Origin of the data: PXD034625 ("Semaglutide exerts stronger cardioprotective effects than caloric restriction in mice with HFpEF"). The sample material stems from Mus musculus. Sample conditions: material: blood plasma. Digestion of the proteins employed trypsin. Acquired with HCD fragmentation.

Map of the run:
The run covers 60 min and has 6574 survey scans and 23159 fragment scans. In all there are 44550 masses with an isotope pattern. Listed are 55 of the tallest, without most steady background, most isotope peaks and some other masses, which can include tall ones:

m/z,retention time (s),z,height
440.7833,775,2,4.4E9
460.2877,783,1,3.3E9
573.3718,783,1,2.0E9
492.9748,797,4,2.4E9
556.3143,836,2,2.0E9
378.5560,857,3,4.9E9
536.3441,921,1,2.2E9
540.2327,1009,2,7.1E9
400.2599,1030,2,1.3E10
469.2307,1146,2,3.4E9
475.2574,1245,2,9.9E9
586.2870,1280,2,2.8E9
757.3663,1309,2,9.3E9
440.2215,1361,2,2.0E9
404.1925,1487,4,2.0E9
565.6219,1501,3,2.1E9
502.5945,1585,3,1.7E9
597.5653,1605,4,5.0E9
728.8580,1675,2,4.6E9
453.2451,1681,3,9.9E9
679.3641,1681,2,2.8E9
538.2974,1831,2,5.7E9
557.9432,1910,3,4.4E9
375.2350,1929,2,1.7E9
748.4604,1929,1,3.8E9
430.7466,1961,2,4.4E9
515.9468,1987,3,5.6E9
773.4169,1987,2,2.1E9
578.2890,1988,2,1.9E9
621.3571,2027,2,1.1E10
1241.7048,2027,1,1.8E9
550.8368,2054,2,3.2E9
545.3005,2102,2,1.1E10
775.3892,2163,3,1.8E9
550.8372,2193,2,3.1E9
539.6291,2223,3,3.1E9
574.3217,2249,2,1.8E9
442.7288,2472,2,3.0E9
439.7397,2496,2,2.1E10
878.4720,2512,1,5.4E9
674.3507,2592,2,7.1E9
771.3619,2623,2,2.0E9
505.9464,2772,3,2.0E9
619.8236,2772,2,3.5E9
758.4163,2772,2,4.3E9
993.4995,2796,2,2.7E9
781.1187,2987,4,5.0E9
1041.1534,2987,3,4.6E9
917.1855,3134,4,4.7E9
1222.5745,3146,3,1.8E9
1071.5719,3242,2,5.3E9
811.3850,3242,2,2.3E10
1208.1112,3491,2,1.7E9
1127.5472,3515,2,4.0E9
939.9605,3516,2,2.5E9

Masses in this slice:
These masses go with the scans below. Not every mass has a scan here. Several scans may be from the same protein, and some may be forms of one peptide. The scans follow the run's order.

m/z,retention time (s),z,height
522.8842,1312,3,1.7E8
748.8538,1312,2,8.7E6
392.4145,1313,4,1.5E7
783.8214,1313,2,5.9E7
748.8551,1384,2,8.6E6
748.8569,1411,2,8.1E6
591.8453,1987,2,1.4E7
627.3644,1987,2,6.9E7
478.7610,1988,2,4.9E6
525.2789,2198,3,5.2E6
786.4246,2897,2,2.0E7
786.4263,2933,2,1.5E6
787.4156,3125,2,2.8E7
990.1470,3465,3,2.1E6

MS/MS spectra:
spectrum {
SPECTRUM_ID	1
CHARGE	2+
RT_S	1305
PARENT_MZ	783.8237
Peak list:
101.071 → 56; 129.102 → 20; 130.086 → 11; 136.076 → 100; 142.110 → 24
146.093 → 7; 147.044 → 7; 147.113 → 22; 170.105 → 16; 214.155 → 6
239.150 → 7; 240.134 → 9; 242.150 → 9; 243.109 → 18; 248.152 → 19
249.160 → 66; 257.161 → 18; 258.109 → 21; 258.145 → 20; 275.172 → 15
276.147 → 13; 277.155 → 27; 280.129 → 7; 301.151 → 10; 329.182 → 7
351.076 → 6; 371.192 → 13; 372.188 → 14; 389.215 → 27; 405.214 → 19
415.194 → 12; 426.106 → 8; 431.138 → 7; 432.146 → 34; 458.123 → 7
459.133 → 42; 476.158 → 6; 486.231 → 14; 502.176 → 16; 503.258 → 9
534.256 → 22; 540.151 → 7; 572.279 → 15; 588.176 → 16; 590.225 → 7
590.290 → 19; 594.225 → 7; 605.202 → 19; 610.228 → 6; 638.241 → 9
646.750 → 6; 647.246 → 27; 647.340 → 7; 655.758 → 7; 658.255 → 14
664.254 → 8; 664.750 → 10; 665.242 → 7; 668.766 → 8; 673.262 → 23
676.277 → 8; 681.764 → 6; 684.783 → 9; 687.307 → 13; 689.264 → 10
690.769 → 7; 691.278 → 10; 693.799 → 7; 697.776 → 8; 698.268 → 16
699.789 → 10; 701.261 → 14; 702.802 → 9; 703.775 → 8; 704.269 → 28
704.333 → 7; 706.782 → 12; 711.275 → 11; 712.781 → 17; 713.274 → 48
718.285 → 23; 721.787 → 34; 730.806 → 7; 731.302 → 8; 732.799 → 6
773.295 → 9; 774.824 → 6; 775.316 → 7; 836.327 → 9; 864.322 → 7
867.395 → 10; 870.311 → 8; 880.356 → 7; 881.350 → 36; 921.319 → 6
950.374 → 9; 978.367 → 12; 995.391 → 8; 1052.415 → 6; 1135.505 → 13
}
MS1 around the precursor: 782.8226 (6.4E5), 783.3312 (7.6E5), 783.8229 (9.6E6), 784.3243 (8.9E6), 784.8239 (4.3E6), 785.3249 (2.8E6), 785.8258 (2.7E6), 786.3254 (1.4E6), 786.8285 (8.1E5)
Putative IDs:
- YLQEIYNSNNQK with an iron(III) ion in place of three protons (+52.911 Da) (unlocalised) (probable)
Protein: Fibrinogen gamma chain (Fgg, Q8VCM7)
Fragment matches: immonium Q (101.071) | y1-H2O (129.102) | y1-NH3 (130.086) | immonium Y (136.076) | y1 (147.113) | a2 (249.160) | y2-H2O (257.161) | y2-NH3 (258.145) | y2 (275.172) | b2 (277.155) | y3-NH3 (372.188) | y3 (389.215) | b3 (405.214) | y4-NH3 (486.231) | y4 (503.258) | y5-H2O (572.279) | y5 (590.290) | y6-NH3 (687.307) | y6 (704.333) | parent-H2O++ (774.824) | parent-NH3++ (775.316) | y7 (867.395)

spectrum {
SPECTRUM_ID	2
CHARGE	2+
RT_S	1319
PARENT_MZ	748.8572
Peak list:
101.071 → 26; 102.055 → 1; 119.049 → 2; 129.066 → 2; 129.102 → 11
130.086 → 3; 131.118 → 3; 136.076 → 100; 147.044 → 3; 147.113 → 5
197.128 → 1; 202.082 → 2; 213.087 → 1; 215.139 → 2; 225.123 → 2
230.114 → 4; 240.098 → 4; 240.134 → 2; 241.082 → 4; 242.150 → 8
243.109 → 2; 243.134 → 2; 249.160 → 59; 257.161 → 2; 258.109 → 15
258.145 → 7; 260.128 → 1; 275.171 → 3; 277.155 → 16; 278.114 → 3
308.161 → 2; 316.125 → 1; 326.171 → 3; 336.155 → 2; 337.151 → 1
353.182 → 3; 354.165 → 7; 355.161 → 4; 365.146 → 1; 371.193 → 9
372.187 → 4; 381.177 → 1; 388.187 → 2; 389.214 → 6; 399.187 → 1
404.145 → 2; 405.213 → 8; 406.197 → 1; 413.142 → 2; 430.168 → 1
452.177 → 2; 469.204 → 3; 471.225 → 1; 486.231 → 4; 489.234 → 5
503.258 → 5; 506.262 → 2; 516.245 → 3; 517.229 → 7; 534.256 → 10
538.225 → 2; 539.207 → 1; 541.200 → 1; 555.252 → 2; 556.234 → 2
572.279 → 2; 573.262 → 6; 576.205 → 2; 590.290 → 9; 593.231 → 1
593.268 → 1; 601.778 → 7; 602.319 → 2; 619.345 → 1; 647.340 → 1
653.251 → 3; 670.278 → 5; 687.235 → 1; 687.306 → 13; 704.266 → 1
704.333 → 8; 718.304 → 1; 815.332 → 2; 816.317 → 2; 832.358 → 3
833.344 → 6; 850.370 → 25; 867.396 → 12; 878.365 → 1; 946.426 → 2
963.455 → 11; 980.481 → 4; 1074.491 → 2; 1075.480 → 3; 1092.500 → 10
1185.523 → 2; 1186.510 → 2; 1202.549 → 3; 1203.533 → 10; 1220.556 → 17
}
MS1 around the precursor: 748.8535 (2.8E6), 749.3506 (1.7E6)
Putative IDs:
- YLQEIYN[Ammonia-loss]SNNQK (possible)
- YLQEIYNSN[Ammonia-loss]NQK (unlikely)
- YLQEIYNSNN[Ammonia-loss]QK (unlikely)
Protein: Fibrinogen gamma chain (Fgg, Q8VCM7), if the peptide is right
Fragment matches (first sequence): immonium Q (101.071) | immonium E (102.055) | y1-H2O (129.102) | y1-NH3 (130.086) | immonium Y (136.076) | y1 (147.113) | int(SN) (202.082) | int(EI-CO) (215.139) | int(EI-H2O) (225.123) | int(QE-CO) (230.114) | int(QE-H2O) (240.098) | int(LQ) (242.150) | int(NQ) (243.109) | int(EI) (243.134) | a2 (249.160) | y2-H2O (257.161) | int(QE) (258.109) | y2-NH3 (258.145) | y2 (275.171) | b2 (277.155) | int(SNN) (316.125) | int(LQE-H2O) (353.182) | int(LQE) (371.193) | y3-NH3 (372.187) | b3-NH3 (388.187) | y3 (389.214) | b3 (405.213) | int(EIY) (406.197) | int(N[Ammonia-loss]SNN) (413.142) | y4-NH3 (486.231) | y4 (503.258) | a4 (506.262) | b4-H2O (516.245) | b4-NH3 (517.229) | b4 (534.256) | y5-H2O (572.279) | y5-NH3 (573.262) | y5 (590.290) | y10-H2O++ (601.778) | a5 (619.345) | b5 (647.340) | y6-NH3 (670.278) | y6 (687.306) | y7-H2O (832.358) | y7-NH3 (833.344) | y7 (850.370) | y8-NH3 (946.426) | y8 (963.455) | y9-H2O (1074.491) | y9 (1092.500) | y10-H2O (1202.549) | y10-NH3 (1203.533) | y10 (1220.556)

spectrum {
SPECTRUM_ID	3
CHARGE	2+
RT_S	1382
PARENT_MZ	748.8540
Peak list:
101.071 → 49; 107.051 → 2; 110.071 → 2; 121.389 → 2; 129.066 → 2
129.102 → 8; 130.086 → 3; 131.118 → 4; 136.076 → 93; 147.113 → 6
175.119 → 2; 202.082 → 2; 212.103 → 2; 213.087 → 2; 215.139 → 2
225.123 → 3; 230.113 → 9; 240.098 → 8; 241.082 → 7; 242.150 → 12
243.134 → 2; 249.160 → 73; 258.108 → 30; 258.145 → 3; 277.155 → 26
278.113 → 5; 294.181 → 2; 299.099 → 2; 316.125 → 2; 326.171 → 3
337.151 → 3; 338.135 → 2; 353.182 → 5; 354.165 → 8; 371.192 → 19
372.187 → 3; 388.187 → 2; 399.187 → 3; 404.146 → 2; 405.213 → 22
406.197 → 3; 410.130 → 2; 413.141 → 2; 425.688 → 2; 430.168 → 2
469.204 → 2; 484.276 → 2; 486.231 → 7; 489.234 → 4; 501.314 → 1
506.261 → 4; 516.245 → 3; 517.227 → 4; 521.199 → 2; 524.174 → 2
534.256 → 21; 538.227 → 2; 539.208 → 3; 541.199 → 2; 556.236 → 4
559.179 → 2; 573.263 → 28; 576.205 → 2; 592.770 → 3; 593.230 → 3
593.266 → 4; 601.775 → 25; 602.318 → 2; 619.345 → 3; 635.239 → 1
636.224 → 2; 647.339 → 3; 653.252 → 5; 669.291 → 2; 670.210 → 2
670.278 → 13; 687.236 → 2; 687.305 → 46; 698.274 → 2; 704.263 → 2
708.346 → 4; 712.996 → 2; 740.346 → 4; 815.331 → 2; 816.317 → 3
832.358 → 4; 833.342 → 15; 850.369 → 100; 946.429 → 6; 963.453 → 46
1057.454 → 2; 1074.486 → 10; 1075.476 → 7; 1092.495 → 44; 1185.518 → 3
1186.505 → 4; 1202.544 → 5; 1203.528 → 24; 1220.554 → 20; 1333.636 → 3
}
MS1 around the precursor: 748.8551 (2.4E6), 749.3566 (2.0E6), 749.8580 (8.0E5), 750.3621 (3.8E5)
Putative IDs:
- YLQEIYNSNN[Ammonia-loss]QK (unlikely)
- YLQEIYNSNNQ[Ammonia-loss]K (unlikely)
- YLQEIYNSN[Ammonia-loss]NQK (unlikely)
Protein: Fibrinogen gamma chain (Fgg, Q8VCM7), if the peptide is right
Fragment matches (first sequence): immonium Q (101.071) | y1-H2O (129.102) | y1-NH3 (130.086) | immonium Y (136.076) | y1 (147.113) | int(NS) (202.082) | int(EI-CO) (215.139) | int(EI-H2O) (225.123) | int(QE-CO) (230.113) | int(QE-H2O) (240.098) | int(LQ) (242.150) | int(EI) (243.134) | a2 (249.160) | int(QE) (258.108) | y2-NH3 (258.145) | b2 (277.155) | int(YN) (278.113) | int(SNN[Ammonia-loss]) (299.099) | int(NSN) (316.125) | int(LQE-H2O) (353.182) | int(LQE) (371.192) | y3 (372.187) | b3-NH3 (388.187) | b3 (405.213) | int(EIY) (406.197) | int(NSNN[Ammonia-loss]) (413.141) | y7++ (425.688) | y4-NH3 (469.204) | int(LQEI) (484.276) | y4 (486.231) | a4 (506.261) | b4-H2O (516.245) | b4-NH3 (517.227) | b4 (534.256) | y5-NH3 (556.236) | y5 (573.263) | y10-H2O++ (601.775) | a5 (619.345) | b5 (647.339) | y6-H2O (669.291) | y6-NH3 (670.278) | y6 (687.305) | parent-NH3++ (740.346) | y7-H2O (832.358) | y7-NH3 (833.342) | y7 (850.369) | y8-NH3 (946.429) | y8 (963.453) | y9-H2O (1074.486) | y9-NH3 (1075.476) | y9 (1092.495) | y10-H2O (1202.544) | y10-NH3 (1203.528) | y10 (1220.554) | y11 (1333.636)

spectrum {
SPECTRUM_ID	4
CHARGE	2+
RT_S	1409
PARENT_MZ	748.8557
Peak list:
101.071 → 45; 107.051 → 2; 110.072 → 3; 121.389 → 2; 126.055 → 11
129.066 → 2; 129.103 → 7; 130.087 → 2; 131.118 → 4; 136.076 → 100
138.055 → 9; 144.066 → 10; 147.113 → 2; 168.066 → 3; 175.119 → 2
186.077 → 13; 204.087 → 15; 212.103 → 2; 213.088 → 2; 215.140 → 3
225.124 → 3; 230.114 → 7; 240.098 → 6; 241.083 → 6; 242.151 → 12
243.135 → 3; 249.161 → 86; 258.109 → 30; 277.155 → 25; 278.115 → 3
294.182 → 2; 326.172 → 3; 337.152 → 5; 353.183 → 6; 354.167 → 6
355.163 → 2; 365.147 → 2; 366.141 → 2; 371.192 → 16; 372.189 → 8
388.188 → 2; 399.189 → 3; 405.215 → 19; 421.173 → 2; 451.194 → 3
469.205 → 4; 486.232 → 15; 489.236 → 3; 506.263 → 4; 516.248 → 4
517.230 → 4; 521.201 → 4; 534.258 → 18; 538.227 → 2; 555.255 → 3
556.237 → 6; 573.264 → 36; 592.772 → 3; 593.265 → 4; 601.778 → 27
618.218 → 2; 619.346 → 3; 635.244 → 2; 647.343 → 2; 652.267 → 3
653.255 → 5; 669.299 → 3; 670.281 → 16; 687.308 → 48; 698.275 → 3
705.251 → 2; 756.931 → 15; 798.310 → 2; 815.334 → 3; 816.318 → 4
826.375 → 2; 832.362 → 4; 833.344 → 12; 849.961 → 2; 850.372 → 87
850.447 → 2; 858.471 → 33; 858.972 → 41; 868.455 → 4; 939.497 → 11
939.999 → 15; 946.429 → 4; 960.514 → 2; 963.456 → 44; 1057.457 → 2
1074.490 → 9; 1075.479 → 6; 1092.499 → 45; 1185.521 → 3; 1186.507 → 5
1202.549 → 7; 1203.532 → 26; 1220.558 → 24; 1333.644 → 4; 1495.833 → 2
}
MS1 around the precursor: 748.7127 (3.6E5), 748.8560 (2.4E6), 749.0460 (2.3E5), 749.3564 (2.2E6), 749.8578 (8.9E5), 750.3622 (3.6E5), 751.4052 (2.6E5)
Relative to scan 1, the neutral mass is about 69.94 Da lighter. Shared peaks include that scan's b2, b3 and y1.
Putative IDs:
- YLQEIYNSNN[Ammonia-loss]QK (possible)
- YLQEIYNSNNQ[Ammonia-loss]K (unlikely)
Protein: Fibrinogen gamma chain (Fgg, Q8VCM7), if the peptide is right
Fragment matches (first sequence): immonium Q (101.071) | y1-H2O (129.103) | y1-NH3 (130.087) | immonium Y (136.076) | y1 (147.113) | int(EI-CO) (215.140) | int(EI-H2O) (225.124) | int(QE-CO) (230.114) | int(QE-H2O) (240.098) | int(LQ) (242.151) | int(EI) (243.135) | a2 (249.161) | int(QE) (258.109) | b2 (277.155) | int(YN) (278.115) | int(LQE-H2O) (353.183) | y3-NH3 (355.163) | int(YNS) (365.147) | int(LQE) (371.192) | y3 (372.189) | b3-NH3 (388.188) | b3 (405.215) | y4-NH3 (469.205) | y4 (486.232) | a4 (506.263) | b4-H2O (516.248) | b4-NH3 (517.230) | b4 (534.258) | y5-H2O (555.255) | y5-NH3 (556.237) | y5 (573.264) | y10-H2O++ (601.778) | a5 (619.346) | b5 (647.343) | y6-H2O (669.299) | y6-NH3 (670.281) | y6 (687.308) | y7-H2O (832.362) | y7-NH3 (833.344) | y7 (850.372) | y8-NH3 (946.429) | y8 (963.456) | y9-H2O (1074.490) | y9-NH3 (1075.479) | y9 (1092.499) | y10-H2O (1202.549) | y10-NH3 (1203.532) | y10 (1220.558) | y11 (1333.644)

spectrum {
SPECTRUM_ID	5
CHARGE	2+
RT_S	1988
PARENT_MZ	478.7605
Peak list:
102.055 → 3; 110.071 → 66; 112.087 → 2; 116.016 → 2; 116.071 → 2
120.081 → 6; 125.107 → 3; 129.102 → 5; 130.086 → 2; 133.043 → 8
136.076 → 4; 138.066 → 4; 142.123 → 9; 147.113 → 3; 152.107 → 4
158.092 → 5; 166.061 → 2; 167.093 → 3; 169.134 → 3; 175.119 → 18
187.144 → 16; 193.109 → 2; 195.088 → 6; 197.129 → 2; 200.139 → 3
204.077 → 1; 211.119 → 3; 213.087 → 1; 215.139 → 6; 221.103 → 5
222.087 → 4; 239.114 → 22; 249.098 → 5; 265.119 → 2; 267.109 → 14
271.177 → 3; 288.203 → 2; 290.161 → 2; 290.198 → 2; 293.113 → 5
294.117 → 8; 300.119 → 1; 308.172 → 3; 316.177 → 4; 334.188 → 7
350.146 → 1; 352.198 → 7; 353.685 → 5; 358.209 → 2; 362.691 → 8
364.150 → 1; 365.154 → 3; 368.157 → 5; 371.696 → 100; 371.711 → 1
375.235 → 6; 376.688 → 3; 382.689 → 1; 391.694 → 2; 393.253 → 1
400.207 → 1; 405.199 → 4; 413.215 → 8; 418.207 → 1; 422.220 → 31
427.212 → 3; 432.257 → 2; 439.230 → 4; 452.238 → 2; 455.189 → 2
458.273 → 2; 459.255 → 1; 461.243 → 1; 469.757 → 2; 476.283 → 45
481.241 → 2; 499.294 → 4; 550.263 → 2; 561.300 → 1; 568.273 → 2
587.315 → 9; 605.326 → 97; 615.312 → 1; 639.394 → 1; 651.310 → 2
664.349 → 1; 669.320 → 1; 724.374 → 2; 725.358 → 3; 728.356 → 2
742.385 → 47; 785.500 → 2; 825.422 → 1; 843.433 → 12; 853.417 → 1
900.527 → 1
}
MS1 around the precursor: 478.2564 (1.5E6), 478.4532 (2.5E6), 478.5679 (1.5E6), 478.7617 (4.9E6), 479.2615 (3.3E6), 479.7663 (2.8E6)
Putative IDs:
- LTHETSIR (confident)
Protein: Fibrinogen gamma chain (Fgg, Q8VCM7)
Fragment matches: immonium E (102.055) | immonium H (110.071) | immonium R-NH3 (112.087) | y1-NH3 (158.092) | y1 (175.119) | a2 (187.144) | b2-H2O (197.129) | int(TH-CO) (211.119) | b2 (215.139) | int(TH-H2O) (221.103) | int(TH) (239.114) | int(HE-H2O) (249.098) | int(HE) (267.109) | y2-NH3 (271.177) | y2 (288.203) | b3-H2O (334.188) | int(THE-H2O) (350.146) | b3 (352.198) | y3-NH3 (358.209) | y6-H2O++ (362.691) | int(THE) (368.157) | y6++ (371.696) | y3 (375.235) | y7-H2O++ (413.215) | y7++ (422.220) | int(HETS) (455.189) | y4-H2O (458.273) | y4-NH3 (459.255) | parent-H2O++ (469.757) | y4 (476.283) | b4 (481.241) | y5-H2O (587.315) | y5 (605.326) | b6-H2O (651.310) | b6 (669.320) | y6-H2O (724.374) | y6-NH3 (725.358) | y6 (742.385) | y7-H2O (825.422) | y7 (843.433)

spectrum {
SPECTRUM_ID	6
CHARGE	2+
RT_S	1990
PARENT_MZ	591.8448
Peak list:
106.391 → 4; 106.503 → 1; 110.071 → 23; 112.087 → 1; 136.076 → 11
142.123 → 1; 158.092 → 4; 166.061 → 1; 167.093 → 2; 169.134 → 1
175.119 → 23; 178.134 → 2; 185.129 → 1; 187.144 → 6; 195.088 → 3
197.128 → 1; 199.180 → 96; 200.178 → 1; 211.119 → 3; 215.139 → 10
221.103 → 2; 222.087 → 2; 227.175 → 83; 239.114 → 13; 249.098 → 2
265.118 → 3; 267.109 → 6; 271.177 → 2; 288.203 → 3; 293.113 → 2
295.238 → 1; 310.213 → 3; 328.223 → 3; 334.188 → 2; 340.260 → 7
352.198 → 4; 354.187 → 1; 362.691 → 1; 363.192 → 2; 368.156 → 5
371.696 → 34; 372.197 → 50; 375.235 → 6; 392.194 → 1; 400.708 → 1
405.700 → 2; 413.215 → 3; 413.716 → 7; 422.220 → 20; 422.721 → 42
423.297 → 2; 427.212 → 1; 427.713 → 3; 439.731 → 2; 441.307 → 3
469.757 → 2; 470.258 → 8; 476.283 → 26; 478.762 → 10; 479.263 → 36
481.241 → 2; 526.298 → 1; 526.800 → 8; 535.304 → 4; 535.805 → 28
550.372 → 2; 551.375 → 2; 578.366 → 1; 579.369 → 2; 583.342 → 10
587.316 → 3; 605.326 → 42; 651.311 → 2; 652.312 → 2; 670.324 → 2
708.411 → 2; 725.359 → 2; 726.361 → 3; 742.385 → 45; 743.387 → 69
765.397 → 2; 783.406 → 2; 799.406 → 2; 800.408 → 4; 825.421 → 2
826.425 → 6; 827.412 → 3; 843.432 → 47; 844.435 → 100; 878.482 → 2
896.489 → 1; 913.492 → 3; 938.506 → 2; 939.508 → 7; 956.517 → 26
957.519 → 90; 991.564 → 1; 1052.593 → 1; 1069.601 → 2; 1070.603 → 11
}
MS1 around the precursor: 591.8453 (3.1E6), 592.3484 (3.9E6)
Against scan 5, the neutral mass is about 226.17 Da heavier. The two peak together, so the shorter may have broken off the longer in the ion source. Shared peaks include scan 5's y2, y3, y4, y5, y6, y6++, y7 and y7++. Moved by the same mass: scan 5's b2 to 441.307 (b4 here), b3 to 578.366 (b5 here).
Putative IDs:
- LLLTHETSIR (confident)
Protein: Fibrinogen gamma chain (Fgg, Q8VCM7)
Fragment matches: immonium H (110.071) | immonium R-NH3 (112.087) | y1-NH3 (158.092) | y1 (175.119) | int(LT-CO) (187.144) | int(LT-H2O) (197.128) | a2 (199.180) | int(TH-CO) (211.119) | int(LT) (215.139) | int(TH-H2O) (221.103) | b2 (227.175) | int(TH) (239.114) | int(HE-H2O) (249.098) | int(HE) (267.109) | y2-NH3 (271.177) | y2 (288.203) | int(LLT-H2O) (310.213) | int(LLT) (328.223) | int(LTH-H2O) (334.188) | b3 (340.260) | int(LTH) (352.198) | y6-H2O++ (362.691) | int(THE) (368.156) | y6++ (371.696) | y3 (375.235) | y7-H2O++ (413.215) | y7++ (422.220) | b4-H2O (423.297) | b4 (441.307) | y8-H2O++ (469.757) | y4 (476.283) | y8++ (478.762) | int(LTHE) (481.241) | y9-H2O++ (526.298) | y9++ (535.304) | a5 (550.372) | b5 (578.366) | y5-H2O (587.316) | y5 (605.326) | y6-NH3 (725.359) | y6 (742.385) | y7-H2O (825.421) | y7 (843.432) | y8-H2O (938.506) | y8 (956.517) | y9 (1069.601)

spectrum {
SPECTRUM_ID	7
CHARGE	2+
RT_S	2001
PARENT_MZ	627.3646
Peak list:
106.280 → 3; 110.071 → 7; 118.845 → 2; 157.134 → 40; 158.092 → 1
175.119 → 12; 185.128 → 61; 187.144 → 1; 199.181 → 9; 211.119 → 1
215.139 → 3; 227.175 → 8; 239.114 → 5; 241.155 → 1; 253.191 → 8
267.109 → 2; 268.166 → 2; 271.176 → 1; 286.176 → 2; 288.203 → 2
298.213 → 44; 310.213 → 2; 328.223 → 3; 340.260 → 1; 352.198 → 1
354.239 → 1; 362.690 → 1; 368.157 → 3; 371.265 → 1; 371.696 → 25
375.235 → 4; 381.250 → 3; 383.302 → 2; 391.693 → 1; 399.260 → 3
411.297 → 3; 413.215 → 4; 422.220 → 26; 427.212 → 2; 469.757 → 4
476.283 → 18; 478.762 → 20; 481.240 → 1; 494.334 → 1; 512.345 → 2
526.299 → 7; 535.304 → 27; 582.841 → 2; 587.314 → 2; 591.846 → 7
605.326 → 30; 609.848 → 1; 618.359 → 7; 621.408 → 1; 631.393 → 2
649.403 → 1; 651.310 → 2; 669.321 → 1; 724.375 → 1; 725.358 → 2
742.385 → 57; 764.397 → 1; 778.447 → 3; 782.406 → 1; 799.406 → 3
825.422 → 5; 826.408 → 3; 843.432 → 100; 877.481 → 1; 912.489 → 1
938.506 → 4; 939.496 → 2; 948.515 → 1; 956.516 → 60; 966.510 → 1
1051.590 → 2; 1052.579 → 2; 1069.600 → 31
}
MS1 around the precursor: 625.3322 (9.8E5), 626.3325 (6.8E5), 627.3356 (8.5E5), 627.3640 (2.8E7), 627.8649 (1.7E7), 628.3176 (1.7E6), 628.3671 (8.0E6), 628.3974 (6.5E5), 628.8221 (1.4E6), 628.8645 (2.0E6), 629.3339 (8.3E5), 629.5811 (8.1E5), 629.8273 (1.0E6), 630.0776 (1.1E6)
Relative to scan 6, this peptide measures about 71.04 Da heavier. The two peak together, so the shorter may have broken off the longer in the ion source. Recurring here: scan 6's y6, y6++, y7, y7++, y8, y8++, y9 and y9++. Shifted by that mass: that scan's b2 to 298.213 (b3 here), b3 to 411.297 (b4 here), b4 to 512.345 (b5 here), b5 to 649.403 (b6 here).
Putative IDs:
- ALLLTHETSIR (confident)
Protein: Fibrinogen gamma chain (Fgg, Q8VCM7)
Fragment matches: immonium H (110.071) | a2 (157.134) | y1-NH3 (158.092) | y1 (175.119) | b2 (185.128) | int(LT-CO) (187.144) | int(LL-CO) (199.181) | int(TH-CO) (211.119) | int(LT) (215.139) | int(LL) (227.175) | int(TH) (239.114) | int(HE) (267.109) | y2-NH3 (271.176) | y2 (288.203) | b3 (298.213) | int(LLT-H2O) (310.213) | int(LLT) (328.223) | int(LLL) (340.260) | int(LTH) (352.198) | y6-H2O++ (362.690) | int(THE) (368.157) | y6++ (371.696) | y3 (375.235) | a4 (383.302) | b4 (411.297) | y7-H2O++ (413.215) | y7++ (422.220) | y8-H2O++ (469.757) | y4 (476.283) | y8++ (478.762) | int(LTHE) (481.240) | b5-H2O (494.334) | b5 (512.345) | y9-H2O++ (526.299) | y9++ (535.304) | y10-H2O++ (582.841) | y5-H2O (587.314) | y10++ (591.846) | y5 (605.326) | parent-H2O++ (618.359) | a6 (621.408) | b6-H2O (631.393) | b6 (649.403) | y6-H2O (724.375) | y6-NH3 (725.358) | y6 (742.385) | b7 (778.447) | y7-H2O (825.422) | y7-NH3 (826.408) | y7 (843.432) | y8-H2O (938.506) | y8-NH3 (939.496) | b9-H2O (948.515) | y8 (956.516) | y9-H2O (1051.590) | y9-NH3 (1052.579) | y9 (1069.600)

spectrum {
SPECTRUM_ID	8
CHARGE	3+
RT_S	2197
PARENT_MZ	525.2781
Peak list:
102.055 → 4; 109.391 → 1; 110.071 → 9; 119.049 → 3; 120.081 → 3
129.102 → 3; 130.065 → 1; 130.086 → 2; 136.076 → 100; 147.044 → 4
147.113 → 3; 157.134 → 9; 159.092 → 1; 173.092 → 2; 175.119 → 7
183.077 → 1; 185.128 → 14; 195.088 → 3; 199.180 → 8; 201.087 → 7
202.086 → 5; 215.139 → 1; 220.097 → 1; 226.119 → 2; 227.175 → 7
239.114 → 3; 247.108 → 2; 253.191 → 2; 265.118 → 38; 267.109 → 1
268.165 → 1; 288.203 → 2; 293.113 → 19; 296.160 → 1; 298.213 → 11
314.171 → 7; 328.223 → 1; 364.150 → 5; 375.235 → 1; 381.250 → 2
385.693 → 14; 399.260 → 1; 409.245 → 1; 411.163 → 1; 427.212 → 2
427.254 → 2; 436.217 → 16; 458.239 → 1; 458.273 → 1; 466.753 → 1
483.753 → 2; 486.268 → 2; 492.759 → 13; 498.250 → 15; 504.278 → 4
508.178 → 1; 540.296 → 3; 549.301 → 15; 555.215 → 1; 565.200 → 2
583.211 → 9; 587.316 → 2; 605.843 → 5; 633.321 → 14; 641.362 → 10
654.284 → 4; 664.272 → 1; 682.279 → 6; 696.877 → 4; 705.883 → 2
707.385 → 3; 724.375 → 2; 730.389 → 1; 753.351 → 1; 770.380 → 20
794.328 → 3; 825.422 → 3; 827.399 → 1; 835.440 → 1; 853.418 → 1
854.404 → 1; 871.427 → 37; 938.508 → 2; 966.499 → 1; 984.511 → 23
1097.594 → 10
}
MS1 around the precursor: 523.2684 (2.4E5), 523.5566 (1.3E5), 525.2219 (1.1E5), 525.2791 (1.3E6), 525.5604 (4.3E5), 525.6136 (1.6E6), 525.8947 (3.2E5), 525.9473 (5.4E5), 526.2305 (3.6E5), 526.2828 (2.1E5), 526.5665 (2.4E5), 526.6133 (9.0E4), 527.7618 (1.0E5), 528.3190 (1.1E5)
Against scan 7, the neutral mass is about 320.10 Da heavier. Recurring here: that scan's y1, y2 and y3.
Putative IDs:
- YEALLLTHET[Formyl]SIR (likely)
- YEALLLTHETS[Formyl]IR (unlikely)
Protein: Fibrinogen gamma chain (Fgg, Q8VCM7)
Fragment matches (first sequence): immonium E (102.055) | immonium H (110.071) | immonium Y (136.076) | int(AL-CO) (157.134) | int(EA-CO) (173.092) | y1 (175.119) | int(EA-H2O) (183.077) | int(AL) (185.128) | int(LL-CO) (199.180) | int(EA) (201.087) | int(LT) (215.139) | int(LL) (227.175) | int(TH) (239.114) | a2 (265.118) | int(HE) (267.109) | y2 (288.203) | b2 (293.113) | int(EAL-H2O) (296.160) | int(ALL) (298.213) | int(EAL) (314.171) | int(LLT) (328.223) | b3 (364.150) | y3 (375.235) | y6++ (385.693) | y7-H2O++ (427.212) | int(EALL) (427.254) | y7++ (436.217) | y8-H2O++ (483.753) | y4-H2O (486.268) | y8++ (492.759) | y4 (504.278) | y9-H2O++ (540.296) | y9++ (549.301) | y10++ (605.843) | y5 (633.321) | y11++ (641.362) | y12-H2O++ (696.877) | y12++ (705.883) | y6-NH3 (753.351) | y6 (770.380) | y7-H2O (853.418) | y7-NH3 (854.404) | y7 (871.427) | y8-H2O (966.499) | y8 (984.511) | y9 (1097.594)

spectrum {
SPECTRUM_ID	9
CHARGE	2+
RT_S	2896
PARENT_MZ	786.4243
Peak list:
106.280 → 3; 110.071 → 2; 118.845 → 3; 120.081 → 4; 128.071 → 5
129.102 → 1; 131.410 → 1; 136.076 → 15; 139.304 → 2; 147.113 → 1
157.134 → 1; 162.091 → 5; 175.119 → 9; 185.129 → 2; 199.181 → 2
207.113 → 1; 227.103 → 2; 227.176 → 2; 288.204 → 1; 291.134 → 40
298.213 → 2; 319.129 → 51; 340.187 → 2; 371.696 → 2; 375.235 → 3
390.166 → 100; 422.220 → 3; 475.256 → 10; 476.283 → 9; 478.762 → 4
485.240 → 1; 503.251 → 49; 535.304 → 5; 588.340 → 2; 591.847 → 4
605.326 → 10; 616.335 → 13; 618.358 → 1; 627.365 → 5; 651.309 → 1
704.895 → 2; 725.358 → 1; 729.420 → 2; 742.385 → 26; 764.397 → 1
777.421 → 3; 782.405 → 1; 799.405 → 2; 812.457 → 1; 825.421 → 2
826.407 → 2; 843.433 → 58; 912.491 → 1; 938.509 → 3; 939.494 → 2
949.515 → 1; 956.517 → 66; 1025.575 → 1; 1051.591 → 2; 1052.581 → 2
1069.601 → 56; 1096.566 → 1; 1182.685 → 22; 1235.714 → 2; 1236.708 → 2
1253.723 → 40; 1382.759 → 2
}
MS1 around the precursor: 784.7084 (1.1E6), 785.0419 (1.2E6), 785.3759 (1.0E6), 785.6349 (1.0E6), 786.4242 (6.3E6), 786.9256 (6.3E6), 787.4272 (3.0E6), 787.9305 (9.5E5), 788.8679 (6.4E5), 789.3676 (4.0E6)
Compared with scan 7, the neutral mass is about 318.12 Da heavier. The peaks in common include scan 7's y6++, y7, y7++, y8, y8++, y9, y9++ and y10++. Shifted by that mass: scan 7's b2 to 503.251 (b4 here), b3 to 616.335 (b5 here), b4 to 729.420 (b6 here), b7 to 1096.566 (b9 here).
Putative IDs:
- [Delta:H(2)C(2)]-YEALLLTHETSIR (probable)
Protein: Fibrinogen gamma chain (Fgg, Q8VCM7)
Fragment matches: immonium H (110.071) | immonium Y (136.076) | int(AL-CO) (157.134) | a1 (162.091) | y1 (175.119) | int(AL) (185.129) | int(LL-CO) (199.181) | int(LL) (227.176) | y2 (288.204) | a2 (291.134) | int(ALL) (298.213) | b2 (319.129) | y6++ (371.696) | y3 (375.235) | b3 (390.166) | y7++ (422.220) | a4 (475.256) | y4 (476.283) | y8++ (478.762) | b4-H2O (485.240) | b4 (503.251) | y9++ (535.304) | a5 (588.340) | y10++ (591.847) | y5 (605.326) | b5 (616.335) | y11-H2O++ (618.358) | y11++ (627.365) | y6-NH3 (725.358) | b6 (729.420) | y6 (742.385) | parent-H2O++ (777.421) | b7-H2O (812.457) | y7-H2O (825.421) | y7-NH3 (826.407) | y7 (843.433) | y8-H2O (938.509) | y8-NH3 (939.494) | b8-H2O (949.515) | y8 (956.517) | y9-H2O (1051.591) | y9-NH3 (1052.581) | y9 (1069.601) | b9 (1096.566) | y10 (1182.685) | y11-H2O (1235.714) | y11-H2O 13C (1236.708) | y11 (1253.723) | y12 (1382.759)

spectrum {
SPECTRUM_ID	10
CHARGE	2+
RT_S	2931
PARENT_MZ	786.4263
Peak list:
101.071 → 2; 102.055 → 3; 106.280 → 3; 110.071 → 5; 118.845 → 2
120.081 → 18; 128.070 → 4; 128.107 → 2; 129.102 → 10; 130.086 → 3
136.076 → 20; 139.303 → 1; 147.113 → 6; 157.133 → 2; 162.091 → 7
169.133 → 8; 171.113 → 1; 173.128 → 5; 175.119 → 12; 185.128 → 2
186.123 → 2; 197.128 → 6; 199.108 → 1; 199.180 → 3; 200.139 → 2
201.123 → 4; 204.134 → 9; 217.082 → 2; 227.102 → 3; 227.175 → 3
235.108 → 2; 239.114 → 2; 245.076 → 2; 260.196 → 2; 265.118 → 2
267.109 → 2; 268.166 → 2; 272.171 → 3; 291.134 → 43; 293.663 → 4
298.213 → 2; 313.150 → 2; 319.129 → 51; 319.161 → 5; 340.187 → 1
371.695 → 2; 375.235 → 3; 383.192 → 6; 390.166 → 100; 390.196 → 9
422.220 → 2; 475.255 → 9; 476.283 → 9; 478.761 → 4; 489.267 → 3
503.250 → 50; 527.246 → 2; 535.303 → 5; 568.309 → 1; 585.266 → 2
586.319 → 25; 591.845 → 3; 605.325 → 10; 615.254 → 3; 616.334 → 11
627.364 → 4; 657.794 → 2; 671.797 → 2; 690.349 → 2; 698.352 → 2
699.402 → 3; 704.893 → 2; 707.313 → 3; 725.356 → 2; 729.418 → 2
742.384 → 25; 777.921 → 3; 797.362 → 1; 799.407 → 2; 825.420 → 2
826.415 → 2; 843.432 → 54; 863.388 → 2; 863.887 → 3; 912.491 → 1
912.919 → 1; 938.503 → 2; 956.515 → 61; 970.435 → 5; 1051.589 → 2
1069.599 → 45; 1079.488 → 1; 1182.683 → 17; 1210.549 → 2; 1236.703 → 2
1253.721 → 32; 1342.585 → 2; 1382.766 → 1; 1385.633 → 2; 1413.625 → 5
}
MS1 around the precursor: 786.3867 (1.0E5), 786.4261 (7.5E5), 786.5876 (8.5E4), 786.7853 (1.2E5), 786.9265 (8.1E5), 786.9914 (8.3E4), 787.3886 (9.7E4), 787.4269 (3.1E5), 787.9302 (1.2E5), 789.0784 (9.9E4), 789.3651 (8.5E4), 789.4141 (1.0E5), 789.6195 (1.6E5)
Same precursor as scan 9. The peaks in common include scan 9's y8++, y9, y9++, y10, y10++, y11, y11++ and y12.
Putative IDs:
- [Delta:H(2)C(2)]-YEALLLTHETSIR (probable)
Protein: Fibrinogen gamma chain (Fgg, Q8VCM7)
Fragment matches: immonium E (102.055) | immonium H (110.071) | immonium Y (136.076) | int(AL-CO) (157.133) | a1 (162.091) | int(SI-CO) (173.128) | y1 (175.119) | int(AL) (185.128) | int(LL-CO) (199.180) | int(SI) (201.123) | int(LL) (227.175) | int(TH) (239.114) | int(HE) (267.109) | a2 (291.134) | int(ALL) (298.213) | b2 (319.129) | y6++ (371.695) | y3 (375.235) | b3 (390.166) | y7++ (422.220) | a4 (475.255) | y4 (476.283) | y8++ (478.761) | b4 (503.250) | y9++ (535.303) | y10++ (591.845) | y5 (605.325) | b5 (616.334) | y11++ (627.364) | y6-NH3 (725.356) | b6 (729.418) | y6 (742.384) | y7-H2O (825.420) | y7 (843.432) | y8-H2O (938.503) | y8 (956.515) | y9-H2O (1051.589) | y9 (1069.599) | y10 (1182.683) | y11-NH3 (1236.703) | y11 (1253.721) | y12 (1382.766)

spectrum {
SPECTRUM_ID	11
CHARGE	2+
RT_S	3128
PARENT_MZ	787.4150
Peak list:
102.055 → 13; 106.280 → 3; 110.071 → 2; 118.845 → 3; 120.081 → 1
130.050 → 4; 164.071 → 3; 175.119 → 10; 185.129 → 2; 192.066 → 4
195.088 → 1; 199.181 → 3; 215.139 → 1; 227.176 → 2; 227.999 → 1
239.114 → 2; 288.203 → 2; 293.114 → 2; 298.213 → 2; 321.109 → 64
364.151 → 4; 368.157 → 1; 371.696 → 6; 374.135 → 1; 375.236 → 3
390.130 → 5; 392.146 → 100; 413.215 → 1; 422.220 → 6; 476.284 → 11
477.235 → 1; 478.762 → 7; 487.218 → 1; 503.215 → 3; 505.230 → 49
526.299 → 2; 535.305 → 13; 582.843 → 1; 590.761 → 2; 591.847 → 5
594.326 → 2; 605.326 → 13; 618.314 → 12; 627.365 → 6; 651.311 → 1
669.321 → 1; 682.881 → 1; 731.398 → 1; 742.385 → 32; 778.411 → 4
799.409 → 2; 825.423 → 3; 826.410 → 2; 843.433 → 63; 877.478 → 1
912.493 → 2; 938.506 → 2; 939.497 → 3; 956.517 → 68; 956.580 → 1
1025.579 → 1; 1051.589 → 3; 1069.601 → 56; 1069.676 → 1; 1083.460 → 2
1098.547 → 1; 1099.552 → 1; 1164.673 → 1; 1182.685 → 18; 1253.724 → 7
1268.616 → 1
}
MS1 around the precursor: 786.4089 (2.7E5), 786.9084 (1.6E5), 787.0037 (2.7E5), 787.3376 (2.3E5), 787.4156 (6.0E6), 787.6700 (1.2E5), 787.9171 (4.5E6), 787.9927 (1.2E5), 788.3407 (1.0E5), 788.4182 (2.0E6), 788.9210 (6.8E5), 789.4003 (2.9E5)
Compared with scan 10, the neutral mass is about 1.98 Da heavier. Shared peaks include that scan's y8, y8++, y9, y9++, y10, y10++, y11 and y11++. Moved by the same mass: scan 10's b2 to 321.109, b3 to 392.146, b4 to 505.230, b5 to 618.314, b6 to 731.398.
Putative IDs:
- [Formyl]-YEALLLTHETSIR (probable)
Protein: Fibrinogen gamma chain (Fgg, Q8VCM7)
Fragment matches: immonium E (102.055) | immonium H (110.071) | a1 (164.071) | y1 (175.119) | int(AL) (185.129) | b1 (192.066) | int(LL-CO) (199.181) | int(LT) (215.139) | int(LL) (227.176) | int(TH) (239.114) | y2 (288.203) | a2 (293.114) | int(ALL) (298.213) | b2 (321.109) | a3 (364.151) | int(THE) (368.157) | y6++ (371.696) | b3-H2O (374.135) | y3 (375.236) | b3 (392.146) | y7-H2O++ (413.215) | y7++ (422.220) | y4 (476.284) | a4 (477.235) | y8++ (478.762) | b4-H2O (487.218) | b4 (505.230) | y9-H2O++ (526.299) | y9++ (535.305) | y10-H2O++ (582.843) | y10++ (591.847) | y5 (605.326) | b5 (618.314) | y11++ (627.365) | y12-H2O++ (682.881) | b6 (731.398) | y6 (742.385) | parent-H2O++ (778.411) | y7-H2O (825.423) | y7-NH3 (826.410) | y7 (843.433) | y8-H2O (938.506) | y8-NH3 (939.497) | y8 (956.517) | y9-H2O (1051.589) | y9 (1069.601) | b9 (1098.547) | b9 13C (1099.552) | y10-H2O (1164.673) | y10 (1182.685) | y11 (1253.724) | b11-H2O (1268.616)

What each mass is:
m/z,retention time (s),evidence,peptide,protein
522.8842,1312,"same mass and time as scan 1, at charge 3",YLQEIYNSNNQK with an iron(III) ion in place of three protons (+52.911 Da) (unlocalised),Fgg
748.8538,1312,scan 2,YLQEIYN[Ammonia-loss]SNNQK (only a guess),"Fgg, if the peptide is right"
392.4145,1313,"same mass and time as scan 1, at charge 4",YLQEIYNSNNQK + an iron(III) ion in place of three protons (+52.911 Da) (site open),Fgg
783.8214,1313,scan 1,YLQEIYNSNNQK with an iron(III) ion in place of three protons (+52.911 Da); the site is not settled,Fgg
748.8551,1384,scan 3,YLQEIYNSNN[Ammonia-loss]QK (only a guess),"Fgg, if the peptide is right"
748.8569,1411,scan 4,YLQEIYNSNN[Ammonia-loss]QK (uncertain),"Fgg, if the peptide is right"
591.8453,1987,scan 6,LLLTHETSIR,Fgg
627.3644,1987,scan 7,ALLLTHETSIR,Fgg
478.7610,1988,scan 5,LTHETSIR,Fgg
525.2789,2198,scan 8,YEALLLTHET[Formyl]SIR (site uncertain),Fgg
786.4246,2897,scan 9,[Delta:H(2)C(2)]-YEALLLTHETSIR,Fgg
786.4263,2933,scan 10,[Delta:H(2)C(2)]-YEALLLTHETSIR,Fgg
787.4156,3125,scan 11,[Formyl]-YEALLLTHETSIR,Fgg
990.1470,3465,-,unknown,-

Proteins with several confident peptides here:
- Scans 1, 5, 6, 7, 8, 9, 10 and 11: 5 peptides of Fibrinogen gamma chain (Fgg, Q8VCM7). These scans cover residues 121-145 of its 436 residues. Scans 2, 3 and 4 may belong here too.